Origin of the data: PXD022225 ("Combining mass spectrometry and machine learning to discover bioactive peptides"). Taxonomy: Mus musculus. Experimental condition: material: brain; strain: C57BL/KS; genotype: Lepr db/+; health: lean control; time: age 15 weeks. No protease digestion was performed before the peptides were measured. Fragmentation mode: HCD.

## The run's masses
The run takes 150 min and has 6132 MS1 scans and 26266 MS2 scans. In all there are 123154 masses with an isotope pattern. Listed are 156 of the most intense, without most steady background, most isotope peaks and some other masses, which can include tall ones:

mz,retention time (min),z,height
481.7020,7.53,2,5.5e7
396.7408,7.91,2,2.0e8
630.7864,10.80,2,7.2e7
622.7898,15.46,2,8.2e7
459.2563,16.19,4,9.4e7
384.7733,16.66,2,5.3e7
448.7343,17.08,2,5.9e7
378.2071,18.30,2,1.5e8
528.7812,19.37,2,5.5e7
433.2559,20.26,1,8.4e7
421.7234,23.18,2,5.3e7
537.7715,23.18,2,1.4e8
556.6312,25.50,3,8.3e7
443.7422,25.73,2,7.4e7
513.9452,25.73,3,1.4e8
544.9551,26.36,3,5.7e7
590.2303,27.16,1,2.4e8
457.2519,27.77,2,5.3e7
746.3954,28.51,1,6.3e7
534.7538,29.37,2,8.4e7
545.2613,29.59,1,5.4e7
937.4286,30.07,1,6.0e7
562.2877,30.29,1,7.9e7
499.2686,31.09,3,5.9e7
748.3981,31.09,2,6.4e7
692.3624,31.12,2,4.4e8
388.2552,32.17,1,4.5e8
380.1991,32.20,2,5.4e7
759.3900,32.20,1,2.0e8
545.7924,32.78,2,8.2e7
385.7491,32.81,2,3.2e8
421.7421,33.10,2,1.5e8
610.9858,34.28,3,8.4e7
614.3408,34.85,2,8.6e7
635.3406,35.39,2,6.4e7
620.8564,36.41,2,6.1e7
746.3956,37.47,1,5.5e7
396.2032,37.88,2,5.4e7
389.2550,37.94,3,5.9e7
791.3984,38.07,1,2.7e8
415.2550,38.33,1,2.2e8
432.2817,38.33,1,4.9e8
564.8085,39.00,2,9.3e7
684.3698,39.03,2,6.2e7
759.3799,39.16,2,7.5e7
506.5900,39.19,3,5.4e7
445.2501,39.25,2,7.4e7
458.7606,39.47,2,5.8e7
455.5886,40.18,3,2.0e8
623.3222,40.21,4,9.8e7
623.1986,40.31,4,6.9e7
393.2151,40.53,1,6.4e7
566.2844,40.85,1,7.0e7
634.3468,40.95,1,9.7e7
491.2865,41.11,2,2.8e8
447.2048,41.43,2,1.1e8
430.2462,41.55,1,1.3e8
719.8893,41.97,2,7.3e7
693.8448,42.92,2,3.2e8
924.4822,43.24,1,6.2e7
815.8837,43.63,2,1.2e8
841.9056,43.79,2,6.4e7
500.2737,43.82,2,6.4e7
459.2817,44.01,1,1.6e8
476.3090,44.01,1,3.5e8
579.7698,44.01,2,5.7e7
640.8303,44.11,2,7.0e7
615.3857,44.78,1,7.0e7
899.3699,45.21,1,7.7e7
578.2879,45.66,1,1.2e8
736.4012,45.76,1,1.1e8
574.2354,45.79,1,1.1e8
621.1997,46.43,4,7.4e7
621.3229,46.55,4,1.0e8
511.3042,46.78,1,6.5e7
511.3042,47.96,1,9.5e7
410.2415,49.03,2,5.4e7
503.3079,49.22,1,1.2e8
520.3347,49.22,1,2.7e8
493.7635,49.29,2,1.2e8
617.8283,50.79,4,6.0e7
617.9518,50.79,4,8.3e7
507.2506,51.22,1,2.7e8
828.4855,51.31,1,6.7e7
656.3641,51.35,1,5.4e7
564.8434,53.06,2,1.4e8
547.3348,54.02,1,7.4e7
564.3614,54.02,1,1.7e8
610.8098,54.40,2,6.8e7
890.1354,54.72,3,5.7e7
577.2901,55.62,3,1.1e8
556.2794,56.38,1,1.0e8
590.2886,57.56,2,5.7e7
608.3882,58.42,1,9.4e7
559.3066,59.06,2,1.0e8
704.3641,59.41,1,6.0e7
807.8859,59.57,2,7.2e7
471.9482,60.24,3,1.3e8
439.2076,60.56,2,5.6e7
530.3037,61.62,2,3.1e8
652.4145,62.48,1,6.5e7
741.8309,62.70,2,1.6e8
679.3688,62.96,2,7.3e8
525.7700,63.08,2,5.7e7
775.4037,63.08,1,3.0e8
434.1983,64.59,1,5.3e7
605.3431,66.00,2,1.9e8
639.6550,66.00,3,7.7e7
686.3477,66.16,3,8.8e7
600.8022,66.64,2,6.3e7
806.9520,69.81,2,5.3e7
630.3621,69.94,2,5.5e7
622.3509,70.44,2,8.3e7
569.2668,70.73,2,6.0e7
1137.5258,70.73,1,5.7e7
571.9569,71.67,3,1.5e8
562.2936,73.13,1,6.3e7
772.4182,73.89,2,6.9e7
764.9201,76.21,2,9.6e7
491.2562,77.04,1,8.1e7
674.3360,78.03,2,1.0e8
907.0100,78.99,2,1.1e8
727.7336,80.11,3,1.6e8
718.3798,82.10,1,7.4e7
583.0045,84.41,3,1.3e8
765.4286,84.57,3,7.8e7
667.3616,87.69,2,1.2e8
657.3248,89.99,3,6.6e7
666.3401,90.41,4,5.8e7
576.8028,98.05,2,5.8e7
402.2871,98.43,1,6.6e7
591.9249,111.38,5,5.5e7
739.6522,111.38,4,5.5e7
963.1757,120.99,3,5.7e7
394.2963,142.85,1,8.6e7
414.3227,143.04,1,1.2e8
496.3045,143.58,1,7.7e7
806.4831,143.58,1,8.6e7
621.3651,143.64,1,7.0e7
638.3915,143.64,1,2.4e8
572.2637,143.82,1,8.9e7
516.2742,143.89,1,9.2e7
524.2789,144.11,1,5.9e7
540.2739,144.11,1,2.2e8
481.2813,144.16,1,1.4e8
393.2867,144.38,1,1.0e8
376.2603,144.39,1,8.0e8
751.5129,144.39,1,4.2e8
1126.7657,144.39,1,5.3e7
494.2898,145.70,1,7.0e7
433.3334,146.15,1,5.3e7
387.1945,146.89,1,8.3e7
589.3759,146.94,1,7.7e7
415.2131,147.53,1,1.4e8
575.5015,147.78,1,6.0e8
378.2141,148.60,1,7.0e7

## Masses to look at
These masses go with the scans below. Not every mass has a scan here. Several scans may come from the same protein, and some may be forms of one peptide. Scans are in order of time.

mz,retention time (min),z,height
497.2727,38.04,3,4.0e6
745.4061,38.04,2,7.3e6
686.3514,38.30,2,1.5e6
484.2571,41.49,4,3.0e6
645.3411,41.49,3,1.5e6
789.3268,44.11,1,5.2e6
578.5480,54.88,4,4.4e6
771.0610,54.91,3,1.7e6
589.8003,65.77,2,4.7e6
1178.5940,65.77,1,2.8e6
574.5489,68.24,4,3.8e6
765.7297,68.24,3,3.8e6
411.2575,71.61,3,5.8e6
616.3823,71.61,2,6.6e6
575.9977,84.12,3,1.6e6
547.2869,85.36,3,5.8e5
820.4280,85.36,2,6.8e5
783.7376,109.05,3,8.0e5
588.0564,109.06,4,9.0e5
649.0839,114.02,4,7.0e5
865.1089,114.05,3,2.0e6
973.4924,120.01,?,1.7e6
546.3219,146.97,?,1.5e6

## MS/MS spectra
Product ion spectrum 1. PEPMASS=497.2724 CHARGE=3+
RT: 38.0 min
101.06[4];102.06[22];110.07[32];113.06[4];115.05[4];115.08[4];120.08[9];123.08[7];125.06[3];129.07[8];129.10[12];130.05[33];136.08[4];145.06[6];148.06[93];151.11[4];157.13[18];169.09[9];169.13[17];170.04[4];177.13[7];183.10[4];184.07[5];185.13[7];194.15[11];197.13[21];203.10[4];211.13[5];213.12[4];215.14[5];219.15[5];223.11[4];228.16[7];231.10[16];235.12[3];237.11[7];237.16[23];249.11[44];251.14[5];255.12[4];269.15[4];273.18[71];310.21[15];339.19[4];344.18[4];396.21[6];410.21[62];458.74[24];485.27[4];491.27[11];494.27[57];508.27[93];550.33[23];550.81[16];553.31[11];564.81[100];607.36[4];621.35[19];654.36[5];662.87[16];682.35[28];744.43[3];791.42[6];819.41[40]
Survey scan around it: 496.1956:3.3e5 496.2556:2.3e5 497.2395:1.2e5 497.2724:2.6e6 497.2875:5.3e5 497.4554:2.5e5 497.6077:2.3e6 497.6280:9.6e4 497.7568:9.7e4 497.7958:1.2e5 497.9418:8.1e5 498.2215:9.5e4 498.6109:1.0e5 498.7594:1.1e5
Peak annotations:
148.06,y1
249.11,y2
553.31,b5
682.35,b6
819.41,b7
410.21,b7++
458.74,b8++
508.27,b9++
564.81,b10++
621.35,b11++
130.05,y1-H2O
231.10,y2-H2O
344.18,y3-H2O
120.08,b2-NH3++
662.87,b12-H2O++
654.36,a6
791.42,a7
491.27,precursor-H2O+++
169.13,int. PV-CO
197.13,int. PV
215.14,int. LT
235.12,int. HP
310.21,int. PVL
102.06,imm(E)
110.07,imm(H)
Rank 1: RVAPEEHPVLLTE (very strong, 99%)
Protein: Actin, cytoplasmic 1 (Actb, P60710) (or a close relative)

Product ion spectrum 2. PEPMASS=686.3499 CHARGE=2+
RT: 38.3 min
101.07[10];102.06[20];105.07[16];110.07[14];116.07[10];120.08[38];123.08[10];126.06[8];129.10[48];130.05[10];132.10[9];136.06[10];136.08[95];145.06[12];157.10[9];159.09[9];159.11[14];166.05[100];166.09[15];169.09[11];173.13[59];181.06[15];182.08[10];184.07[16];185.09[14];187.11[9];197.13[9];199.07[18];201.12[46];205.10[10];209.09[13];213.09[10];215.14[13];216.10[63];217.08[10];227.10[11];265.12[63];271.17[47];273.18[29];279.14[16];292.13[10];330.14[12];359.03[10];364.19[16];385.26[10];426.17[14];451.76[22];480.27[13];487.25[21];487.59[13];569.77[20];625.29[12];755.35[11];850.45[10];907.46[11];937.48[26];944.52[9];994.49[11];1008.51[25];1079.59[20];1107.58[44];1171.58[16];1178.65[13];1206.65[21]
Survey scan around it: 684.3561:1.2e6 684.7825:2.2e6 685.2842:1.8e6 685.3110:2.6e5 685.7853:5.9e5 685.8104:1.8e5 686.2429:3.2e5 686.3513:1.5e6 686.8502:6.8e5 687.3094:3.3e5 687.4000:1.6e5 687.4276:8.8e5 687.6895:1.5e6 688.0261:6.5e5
Peak annotations:
166.05,y1
265.12,y2
850.45,y8
1008.51,y10
1171.58,y11
201.12,b2
364.19,b3
937.48,b9
994.49,b10
1107.58,b11
1206.65,b12
102.06,y1-CH4SO
944.52,y10-CH4SO
173.13,a2
1079.59,a11
1178.65,a12
216.10,int. ASG
136.08,imm(Y)
Rank 1: SLYASGRTTGIVM[Oxidation] (strong, 90%)
Protein: Actin, cytoplasmic 1 (Actb, P60710) (or a close relative)

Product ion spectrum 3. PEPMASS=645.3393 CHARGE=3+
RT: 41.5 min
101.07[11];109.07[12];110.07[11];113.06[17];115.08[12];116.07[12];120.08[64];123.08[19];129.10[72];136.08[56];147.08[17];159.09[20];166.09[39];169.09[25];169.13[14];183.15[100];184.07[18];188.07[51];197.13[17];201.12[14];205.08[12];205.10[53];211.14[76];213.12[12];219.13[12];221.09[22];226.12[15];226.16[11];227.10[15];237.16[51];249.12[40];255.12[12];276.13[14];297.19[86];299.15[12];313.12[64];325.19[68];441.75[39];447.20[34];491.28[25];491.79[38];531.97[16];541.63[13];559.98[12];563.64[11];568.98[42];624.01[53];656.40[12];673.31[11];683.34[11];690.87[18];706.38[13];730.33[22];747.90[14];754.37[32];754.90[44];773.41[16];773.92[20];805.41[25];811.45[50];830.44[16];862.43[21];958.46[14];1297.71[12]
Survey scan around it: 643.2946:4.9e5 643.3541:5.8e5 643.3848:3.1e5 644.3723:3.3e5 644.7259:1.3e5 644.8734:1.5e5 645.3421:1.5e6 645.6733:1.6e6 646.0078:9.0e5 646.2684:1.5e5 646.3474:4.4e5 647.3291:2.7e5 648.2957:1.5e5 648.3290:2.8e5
Peak annotations:
166.09,y1
313.12,y2
805.41,y13++
862.43,y14++
211.14,b2
325.19,b3
690.87,b12++
754.90,b13++
811.45,b14++
249.12,y2-CH4SO
773.41,y13-CH4SO++
830.44,y14-CH4SO++
183.15,a2
297.19,a3
624.01,precursor-CH4SO+++
101.07,imm(Q)
120.08,imm(F)
773.92,y13-CH4SO++ isotope
Rank 1: PLNPKANREKMTQIM[Oxidation]F (strong, 90%)
Protein: Actin, cytoplasmic 1 (Actb, P60710) (or a close relative)

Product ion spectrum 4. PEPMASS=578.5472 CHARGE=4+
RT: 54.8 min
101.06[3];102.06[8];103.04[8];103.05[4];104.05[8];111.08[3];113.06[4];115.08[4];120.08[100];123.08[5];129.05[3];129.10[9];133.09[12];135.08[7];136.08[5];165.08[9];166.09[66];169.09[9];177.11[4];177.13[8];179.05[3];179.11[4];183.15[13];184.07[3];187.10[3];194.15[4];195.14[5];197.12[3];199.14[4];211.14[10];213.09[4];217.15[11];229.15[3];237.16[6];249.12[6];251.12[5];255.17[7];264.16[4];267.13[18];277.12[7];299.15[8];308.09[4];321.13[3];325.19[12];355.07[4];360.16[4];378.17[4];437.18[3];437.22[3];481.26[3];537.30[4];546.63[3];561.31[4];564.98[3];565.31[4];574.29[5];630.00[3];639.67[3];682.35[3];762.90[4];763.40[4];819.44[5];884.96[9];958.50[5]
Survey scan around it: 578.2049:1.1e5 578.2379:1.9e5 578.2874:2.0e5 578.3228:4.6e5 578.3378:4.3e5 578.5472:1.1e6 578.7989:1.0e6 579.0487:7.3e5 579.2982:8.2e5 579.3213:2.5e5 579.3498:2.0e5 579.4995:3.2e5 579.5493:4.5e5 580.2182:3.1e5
Compared with scan 3, the neutral mass is about 377.16 Da heavier. Shared peaks include scan 3's b2, b3 and y1.
Peak annotations:
166.09,y1
267.13,y2
211.14,b2
325.19,b3
762.90,b13++
819.44,b14++
546.63,b14+++
884.96,b15++
958.50,b16++
682.35,b17+++
249.12,y2-H2O
378.17,y3-H2O
183.15,a2
574.29,precursor-NH3++++
277.12,int. FE
102.06,imm(E)
104.05,imm(M)
120.08,imm(F)
763.40,b13++ isotope
Rank 1: PLNPKANREKM[Oxidation]TQIMFETF (strong, 90%)
Protein: Actin, cytoplasmic 1 (Actb, P60710) (or a close relative)

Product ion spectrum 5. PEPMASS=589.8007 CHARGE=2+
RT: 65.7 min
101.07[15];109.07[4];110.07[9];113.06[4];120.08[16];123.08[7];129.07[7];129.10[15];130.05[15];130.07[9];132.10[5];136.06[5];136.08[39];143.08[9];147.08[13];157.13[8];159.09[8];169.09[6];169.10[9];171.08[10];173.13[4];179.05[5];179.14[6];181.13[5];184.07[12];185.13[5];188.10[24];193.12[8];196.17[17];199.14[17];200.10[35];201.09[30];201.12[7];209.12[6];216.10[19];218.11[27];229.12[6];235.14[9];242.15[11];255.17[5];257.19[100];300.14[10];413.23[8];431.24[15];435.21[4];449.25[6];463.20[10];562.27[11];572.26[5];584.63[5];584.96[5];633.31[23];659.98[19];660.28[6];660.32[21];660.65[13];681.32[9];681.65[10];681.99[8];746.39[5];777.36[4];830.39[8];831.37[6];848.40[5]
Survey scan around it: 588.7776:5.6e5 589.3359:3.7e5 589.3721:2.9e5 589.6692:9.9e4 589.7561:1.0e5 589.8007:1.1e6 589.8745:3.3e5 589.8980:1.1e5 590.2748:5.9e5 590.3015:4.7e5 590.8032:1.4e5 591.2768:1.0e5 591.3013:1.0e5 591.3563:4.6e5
Peak annotations:
218.11,y2
216.10,b2
777.36,b7
848.40,b8
200.10,y2-H2O
201.09,y2-NH3
660.28,b6-H2O
830.39,b8-H2O
831.37,b8-NH3
188.10,a2
300.14,int. PAM
463.20,int. PAMY
562.27,int. PAMYV
633.31,int. PAMYVA
101.07,imm(Q)
136.08,imm(Y)
Rank 1: NTPAMYVAIQA (strong, 90%)
Protein: Actin, cytoplasmic 1 (Actb, P60710) (or a close relative)

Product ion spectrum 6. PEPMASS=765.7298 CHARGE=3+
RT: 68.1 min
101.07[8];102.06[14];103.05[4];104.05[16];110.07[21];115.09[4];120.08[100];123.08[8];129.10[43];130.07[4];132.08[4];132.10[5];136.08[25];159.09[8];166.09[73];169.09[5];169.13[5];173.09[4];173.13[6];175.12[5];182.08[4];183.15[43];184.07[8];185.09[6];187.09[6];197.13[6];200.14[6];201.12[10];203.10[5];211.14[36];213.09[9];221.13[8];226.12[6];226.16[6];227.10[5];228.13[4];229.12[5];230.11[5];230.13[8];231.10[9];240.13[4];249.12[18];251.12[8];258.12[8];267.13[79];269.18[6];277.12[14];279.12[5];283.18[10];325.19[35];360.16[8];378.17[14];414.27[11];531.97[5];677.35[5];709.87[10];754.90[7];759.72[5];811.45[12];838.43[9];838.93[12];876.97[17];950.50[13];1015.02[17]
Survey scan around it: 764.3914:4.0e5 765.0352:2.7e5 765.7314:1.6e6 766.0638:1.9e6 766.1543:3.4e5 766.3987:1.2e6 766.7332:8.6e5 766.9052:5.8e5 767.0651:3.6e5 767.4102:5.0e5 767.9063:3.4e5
Relative to scan 4, the neutral mass is about 15.99 Da lighter. Recurring here: that scan's b2, b3, y1 and y2. Shifted by that mass, divided by the ion's charge: that scan's b13++ to 754.90, b14++ to 811.45, b15++ to 876.97, b16++ to 950.50.
Peak annotations:
166.09,y1
267.13,y2
211.14,b2
325.19,b3
754.90,b13++
811.45,b14++
876.97,b15++
950.50,b16++
1015.02,b17++
249.12,y2-H2O
378.17,y3-H2O
183.15,a2
759.72,precursor-H2O+++
200.14,int. KA
203.10,int. ET-CO
213.09,int. ET-H2O
226.16,int. PK
228.13,int. LN
230.11,int. TQ
231.10,int. ET
251.12,int. MF-CO
277.12,int. FE
279.12,int. MF
101.07,imm(Q)
102.06,imm(E)
104.05,imm(M)
120.08,imm(F)
Rank 1: PLNPKANREKMTQIMFETF (strong, 90%)
Protein: Actin, cytoplasmic 1 (Actb, P60710) (or a close relative)

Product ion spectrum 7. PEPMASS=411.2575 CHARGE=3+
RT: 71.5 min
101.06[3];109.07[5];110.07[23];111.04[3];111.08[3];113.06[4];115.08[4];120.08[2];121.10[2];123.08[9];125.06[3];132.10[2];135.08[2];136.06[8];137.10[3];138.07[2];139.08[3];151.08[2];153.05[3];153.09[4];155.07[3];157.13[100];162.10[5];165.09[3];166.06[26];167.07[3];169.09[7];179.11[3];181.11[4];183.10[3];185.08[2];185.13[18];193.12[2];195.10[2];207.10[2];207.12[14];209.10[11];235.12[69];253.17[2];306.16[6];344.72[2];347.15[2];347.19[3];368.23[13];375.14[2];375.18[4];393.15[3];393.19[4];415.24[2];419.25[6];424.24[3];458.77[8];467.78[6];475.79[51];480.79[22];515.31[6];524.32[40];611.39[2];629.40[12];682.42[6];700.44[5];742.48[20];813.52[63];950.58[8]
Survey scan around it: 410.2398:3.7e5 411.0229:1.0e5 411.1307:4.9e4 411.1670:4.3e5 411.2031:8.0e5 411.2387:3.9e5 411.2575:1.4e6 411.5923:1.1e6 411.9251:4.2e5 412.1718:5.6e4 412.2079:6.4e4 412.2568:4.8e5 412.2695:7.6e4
Peak annotations:
132.10,y1
629.40,y5
742.48,y6
813.52,y7
950.58,y8
475.79,y8++
524.32,y9++
185.13,b2
611.39,y5-H2O
515.31,y9-H2O++
157.13,a2
181.11,int. HA-CO
207.12,int. PH-CO
209.10,int. HA
235.12,int. PH
306.16,int. PHA
110.07,imm(H)
Rank 1: ALPHAILRLDL (very strong, 99%)
Protein: Actin, cytoplasmic 1 (Actb, P60710) (or a close relative)

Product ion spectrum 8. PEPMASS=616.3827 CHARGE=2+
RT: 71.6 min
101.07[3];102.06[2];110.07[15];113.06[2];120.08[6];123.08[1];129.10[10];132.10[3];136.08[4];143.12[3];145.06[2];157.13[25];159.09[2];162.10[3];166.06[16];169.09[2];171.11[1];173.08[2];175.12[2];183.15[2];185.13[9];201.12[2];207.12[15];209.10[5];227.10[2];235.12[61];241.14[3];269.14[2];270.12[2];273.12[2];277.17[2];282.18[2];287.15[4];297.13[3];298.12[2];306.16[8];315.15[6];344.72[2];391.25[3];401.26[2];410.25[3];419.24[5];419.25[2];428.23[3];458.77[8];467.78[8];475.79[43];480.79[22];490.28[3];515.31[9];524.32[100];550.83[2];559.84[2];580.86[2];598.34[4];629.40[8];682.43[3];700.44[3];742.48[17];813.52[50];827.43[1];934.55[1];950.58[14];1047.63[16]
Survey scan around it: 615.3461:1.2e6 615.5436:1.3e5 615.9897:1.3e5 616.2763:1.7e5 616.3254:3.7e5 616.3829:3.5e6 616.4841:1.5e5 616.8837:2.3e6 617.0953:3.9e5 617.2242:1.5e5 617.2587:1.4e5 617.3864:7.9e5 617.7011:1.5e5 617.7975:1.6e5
Same neutral mass as scan 7, at another charge and at about the same time. Shared peaks include that scan's b2, y1, y5, y6, y7, y8, y8++ and y9++.
Peak annotations:
132.10,y1
629.40,y5
742.48,y6
813.52,y7
950.58,y8
475.79,y8++
1047.63,y9
524.32,y9++
580.86,y10++
185.13,b2
282.18,b3
419.24,b4
490.28,b5
550.83,b10++
515.31,y9-H2O++
157.13,a2
391.25,a4
207.12,int. PH-CO
209.10,int. HA
235.12,int. PH
306.16,int. PHA
110.07,imm(H)
Rank 1: ALPHAILRLDL (very strong, 99%)
Protein: Actin, cytoplasmic 1 (Actb, P60710) (or a close relative)

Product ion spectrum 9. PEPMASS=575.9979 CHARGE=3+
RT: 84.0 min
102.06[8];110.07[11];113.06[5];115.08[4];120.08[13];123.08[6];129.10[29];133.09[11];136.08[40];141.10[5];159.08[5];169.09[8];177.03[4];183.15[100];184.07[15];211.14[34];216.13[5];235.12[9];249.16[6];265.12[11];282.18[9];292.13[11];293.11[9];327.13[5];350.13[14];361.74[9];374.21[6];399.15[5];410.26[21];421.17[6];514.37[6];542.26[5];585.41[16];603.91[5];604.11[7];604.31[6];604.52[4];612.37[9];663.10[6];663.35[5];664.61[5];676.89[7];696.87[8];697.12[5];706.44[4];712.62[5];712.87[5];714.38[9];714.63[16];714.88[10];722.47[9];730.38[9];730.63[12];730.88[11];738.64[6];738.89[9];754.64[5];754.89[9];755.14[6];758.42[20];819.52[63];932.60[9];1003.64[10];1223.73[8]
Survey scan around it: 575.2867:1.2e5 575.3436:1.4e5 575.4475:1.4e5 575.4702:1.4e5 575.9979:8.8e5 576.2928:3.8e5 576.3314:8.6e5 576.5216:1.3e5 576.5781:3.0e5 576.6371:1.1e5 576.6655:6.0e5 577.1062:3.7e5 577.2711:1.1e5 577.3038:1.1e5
Peak annotations:
514.37,y4
585.41,y5
722.47,y6
361.74,y6++
819.52,y7
410.26,y7++
932.60,y8
1003.64,y9
1223.73,y11
612.37,y11++
676.89,y12++
758.42,y13++
211.14,b2
374.21,b3
663.35,b12++
542.26,b5-H2O
183.15,a2
235.12,int. PH
265.12,int. YE-CO
282.18,int. ALP
292.13,int. GYA
293.11,int. YE
350.13,int. YEG
421.17,int. EGYA
102.06,imm(E)
110.07,imm(H)
136.08,imm(Y)
Rank 1: PIYEGYALPHAILRL (very strong, 99%)
Protein: Actin, cytoplasmic 1 (Actb, P60710) (or a close relative)

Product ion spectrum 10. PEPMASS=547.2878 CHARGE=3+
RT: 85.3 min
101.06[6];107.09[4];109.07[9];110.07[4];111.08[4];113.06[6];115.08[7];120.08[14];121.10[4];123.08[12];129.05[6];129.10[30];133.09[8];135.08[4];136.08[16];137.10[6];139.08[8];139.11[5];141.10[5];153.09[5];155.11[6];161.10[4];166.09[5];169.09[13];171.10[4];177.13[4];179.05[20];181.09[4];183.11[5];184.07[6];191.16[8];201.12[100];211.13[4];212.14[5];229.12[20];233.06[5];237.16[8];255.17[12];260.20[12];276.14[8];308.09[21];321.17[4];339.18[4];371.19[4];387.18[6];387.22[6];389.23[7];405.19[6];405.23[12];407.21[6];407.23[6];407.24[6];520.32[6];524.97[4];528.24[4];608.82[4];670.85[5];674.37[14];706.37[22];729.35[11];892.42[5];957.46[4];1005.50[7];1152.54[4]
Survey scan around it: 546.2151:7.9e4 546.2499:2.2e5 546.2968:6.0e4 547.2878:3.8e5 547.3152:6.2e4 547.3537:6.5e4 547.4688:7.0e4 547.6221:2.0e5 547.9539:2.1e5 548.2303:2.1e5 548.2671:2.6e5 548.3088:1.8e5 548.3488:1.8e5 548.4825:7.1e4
Peak annotations:
260.20,y2
407.23,y3
520.32,y4
670.85,y11++
706.37,y12++
229.12,b2
957.46,b9
674.37,y12-CH4SO++
201.12,a2
136.08,imm(Y)
Rank 1: DLAGRDLTDYLM[Oxidation]KI (strong, 90%)
Protein: Actin, cytoplasmic 1 (Actb, P60710) (or a close relative)

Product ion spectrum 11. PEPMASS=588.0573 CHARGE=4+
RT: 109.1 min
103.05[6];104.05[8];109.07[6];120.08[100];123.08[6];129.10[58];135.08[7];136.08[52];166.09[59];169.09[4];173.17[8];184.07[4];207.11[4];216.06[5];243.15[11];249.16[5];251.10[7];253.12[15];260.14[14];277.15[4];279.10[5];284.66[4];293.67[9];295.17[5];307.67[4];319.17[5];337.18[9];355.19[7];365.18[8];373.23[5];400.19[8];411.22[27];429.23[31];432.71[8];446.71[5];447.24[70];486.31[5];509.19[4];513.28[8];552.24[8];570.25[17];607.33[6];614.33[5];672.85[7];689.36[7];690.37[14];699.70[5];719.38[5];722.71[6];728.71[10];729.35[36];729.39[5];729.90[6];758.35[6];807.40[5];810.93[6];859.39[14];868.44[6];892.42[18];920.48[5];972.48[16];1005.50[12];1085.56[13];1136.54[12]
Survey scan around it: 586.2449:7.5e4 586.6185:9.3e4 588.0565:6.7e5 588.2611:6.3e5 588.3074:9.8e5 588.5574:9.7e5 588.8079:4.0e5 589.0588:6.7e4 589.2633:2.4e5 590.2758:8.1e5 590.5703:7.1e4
Peak annotations:
166.09,y1
253.12,y2
758.35,y6
859.39,y7
972.48,y8
1085.56,y9
607.33,y10++
672.85,y11++
729.39,y12++
810.93,y13++
868.44,y14++
400.19,b4
513.28,b5
614.33,b6
307.67,b6++
729.35,b7
365.18,b7++
892.42,b8
446.71,b8++
1005.50,b9
1136.54,b10
689.36,b12++
699.70,b18+++
728.71,b19+++
249.16,int. YL-CO
251.10,int. YS
260.14,int. MK
277.15,int. YL
279.10,int. DY
373.23,int. LMK
486.31,int. LMKI
104.05,imm(M)
120.08,imm(F)
136.08,imm(Y)
729.90,y12++ isotope
Rank 1: AGRDLTDYLMKILTERGYSF (very strong, 99%)
Protein: Actin, cytoplasmic 1 (Actb, P60710) (or a close relative)

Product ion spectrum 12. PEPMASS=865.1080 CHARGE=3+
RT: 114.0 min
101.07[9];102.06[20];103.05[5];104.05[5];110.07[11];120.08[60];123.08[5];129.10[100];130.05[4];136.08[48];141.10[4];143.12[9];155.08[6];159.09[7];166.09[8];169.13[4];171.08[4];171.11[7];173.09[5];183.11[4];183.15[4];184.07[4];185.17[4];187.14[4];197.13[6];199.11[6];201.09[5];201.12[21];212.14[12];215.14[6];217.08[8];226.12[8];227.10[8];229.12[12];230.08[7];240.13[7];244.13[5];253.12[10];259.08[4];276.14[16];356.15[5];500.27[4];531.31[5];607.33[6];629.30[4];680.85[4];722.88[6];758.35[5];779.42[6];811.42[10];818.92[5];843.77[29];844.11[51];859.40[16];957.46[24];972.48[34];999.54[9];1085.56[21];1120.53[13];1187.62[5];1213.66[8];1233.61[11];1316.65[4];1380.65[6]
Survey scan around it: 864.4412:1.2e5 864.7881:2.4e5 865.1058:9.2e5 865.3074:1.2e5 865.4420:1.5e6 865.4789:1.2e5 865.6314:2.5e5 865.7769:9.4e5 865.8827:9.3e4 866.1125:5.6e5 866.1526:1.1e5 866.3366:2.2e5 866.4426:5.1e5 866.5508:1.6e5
Against scan 10, this peptide measures about 953.46 Da heavier. Shared peaks include that scan's b2 and b9. Moved by the same mass: that scan's y2 to 1213.66 (y10 here).
Peak annotations:
166.09,y1
253.12,y2
629.30,y5
758.35,y6
859.40,y7
972.48,y8
1085.56,y9
1213.66,y10
607.33,y10++
680.85,y11++
818.92,y13++
229.12,b2
957.46,b9
1120.53,b10
1233.61,b11
1380.65,b12
811.42,b14++
1316.65,b12-CH4SO
201.12,a2
843.77,precursor-CH4SO+++
187.14,int. LT-CO
197.13,int. LT-H2O
215.14,int. LT
217.08,int. TD
276.14,int. M[Oxidation]K
102.06,imm(E)
104.05,imm(M)
120.08,imm(F)
136.08,imm(Y)
844.11,precursor-CH4SO+++ isotope
Rank 1: DLAGRDLTDYLM[Oxidation]KILTERGYSF (very strong, 99%)
Protein: Actin, cytoplasmic 1 (Actb, P60710) (or a close relative)

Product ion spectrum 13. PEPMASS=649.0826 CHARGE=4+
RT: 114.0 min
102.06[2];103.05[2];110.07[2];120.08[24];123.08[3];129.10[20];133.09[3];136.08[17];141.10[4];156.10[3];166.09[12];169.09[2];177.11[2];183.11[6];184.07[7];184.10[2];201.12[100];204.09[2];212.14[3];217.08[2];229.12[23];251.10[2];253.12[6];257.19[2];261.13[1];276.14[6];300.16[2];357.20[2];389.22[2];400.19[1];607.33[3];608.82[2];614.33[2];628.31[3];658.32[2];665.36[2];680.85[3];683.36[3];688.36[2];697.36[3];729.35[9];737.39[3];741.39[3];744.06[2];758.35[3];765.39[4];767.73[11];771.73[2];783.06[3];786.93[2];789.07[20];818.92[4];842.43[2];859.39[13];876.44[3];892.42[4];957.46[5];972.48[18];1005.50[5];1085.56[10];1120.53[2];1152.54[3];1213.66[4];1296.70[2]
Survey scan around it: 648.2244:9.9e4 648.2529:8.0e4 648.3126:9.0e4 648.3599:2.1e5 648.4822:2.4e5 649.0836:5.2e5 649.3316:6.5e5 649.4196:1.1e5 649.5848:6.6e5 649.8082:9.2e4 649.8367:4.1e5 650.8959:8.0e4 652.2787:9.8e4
The same neutral mass as scan 12, in a different charge state and at about the same time. Recurring here: that scan's y6, y7, y8, y9, y10, y10++, y11++ and y13++.
Peak annotations:
166.09,y1
253.12,y2
758.35,y6
859.39,y7
972.48,y8
1085.56,y9
1213.66,y10
607.33,y10++
680.85,y11++
737.39,y12++
818.92,y13++
876.44,y14++
765.39,y19+++
789.07,y20+++
229.12,b2
300.16,b3
628.31,b6
741.39,b7
842.43,b8
957.46,b9
1120.53,b10
1296.70,y11-CH4SO
786.93,y13-CH4SO++
201.12,a2
217.08,int. TD
251.10,int. YS
261.13,int. LM[Oxidation]
276.14,int. M[Oxidation]K
389.22,int. LM[Oxidation]K
400.19,int. AGRD
102.06,imm(E)
120.08,imm(F)
136.08,imm(Y)
Rank 1: DLAGRDLTDYLM[Oxidation]KILTERGYSF (very strong, 99%)
Protein: Actin, cytoplasmic 1 (Actb, P60710) (or a close relative)

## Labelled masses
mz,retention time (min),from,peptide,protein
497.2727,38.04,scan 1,RVAPEEHPVLLTE,Actb (or a close relative)
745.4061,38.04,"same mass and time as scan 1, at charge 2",RVAPEEHPVLLTE,Actb (or a close relative)
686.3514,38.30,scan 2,SLYASGRTTGIVM[Oxidation],Actb (or a close relative)
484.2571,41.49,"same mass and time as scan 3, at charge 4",PLNPKANREKMTQIM[Oxidation]F,Actb (or a close relative)
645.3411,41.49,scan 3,PLNPKANREKMTQIM[Oxidation]F,Actb (or a close relative)
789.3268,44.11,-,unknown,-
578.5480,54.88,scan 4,PLNPKANREKM[Oxidation]TQIMFETF,Actb (or a close relative)
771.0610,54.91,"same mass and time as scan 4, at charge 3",PLNPKANREKM[Oxidation]TQIMFETF,Actb (or a close relative)
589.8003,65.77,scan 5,NTPAMYVAIQA,Actb (or a close relative)
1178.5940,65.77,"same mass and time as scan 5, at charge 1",NTPAMYVAIQA,Actb (or a close relative)
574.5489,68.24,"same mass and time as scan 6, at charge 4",PLNPKANREKMTQIMFETF,Actb (or a close relative)
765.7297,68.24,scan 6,PLNPKANREKMTQIMFETF,Actb (or a close relative)
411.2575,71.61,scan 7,ALPHAILRLDL,Actb (or a close relative)
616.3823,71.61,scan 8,ALPHAILRLDL,Actb (or a close relative)
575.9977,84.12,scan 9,PIYEGYALPHAILRL,Actb (or a close relative)
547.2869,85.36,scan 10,DLAGRDLTDYLM[Oxidation]KI,Actb (or a close relative)
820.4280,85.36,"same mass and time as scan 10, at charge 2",DLAGRDLTDYLM[Oxidation]KI,Actb (or a close relative)
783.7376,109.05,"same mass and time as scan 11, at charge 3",AGRDLTDYLMKILTERGYSF,Actb (or a close relative)
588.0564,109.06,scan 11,AGRDLTDYLMKILTERGYSF,Actb (or a close relative)
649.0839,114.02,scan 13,DLAGRDLTDYLM[Oxidation]KILTERGYSF,Actb (or a close relative)
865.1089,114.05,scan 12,DLAGRDLTDYLM[Oxidation]KILTERGYSF,Actb (or a close relative)
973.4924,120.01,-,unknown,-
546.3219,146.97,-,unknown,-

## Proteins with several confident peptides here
- Scans 1, 2, 3, 4, 5, 6, 7, 8, 9, 10, 11, 12 and 13: 10 peptides of Actin, cytoplasmic 1 (Actb, P60710). These scans cover residues 95-107, 109-138, 141-153 and 164-200 of its 375 residues. Each could also come from a close relative.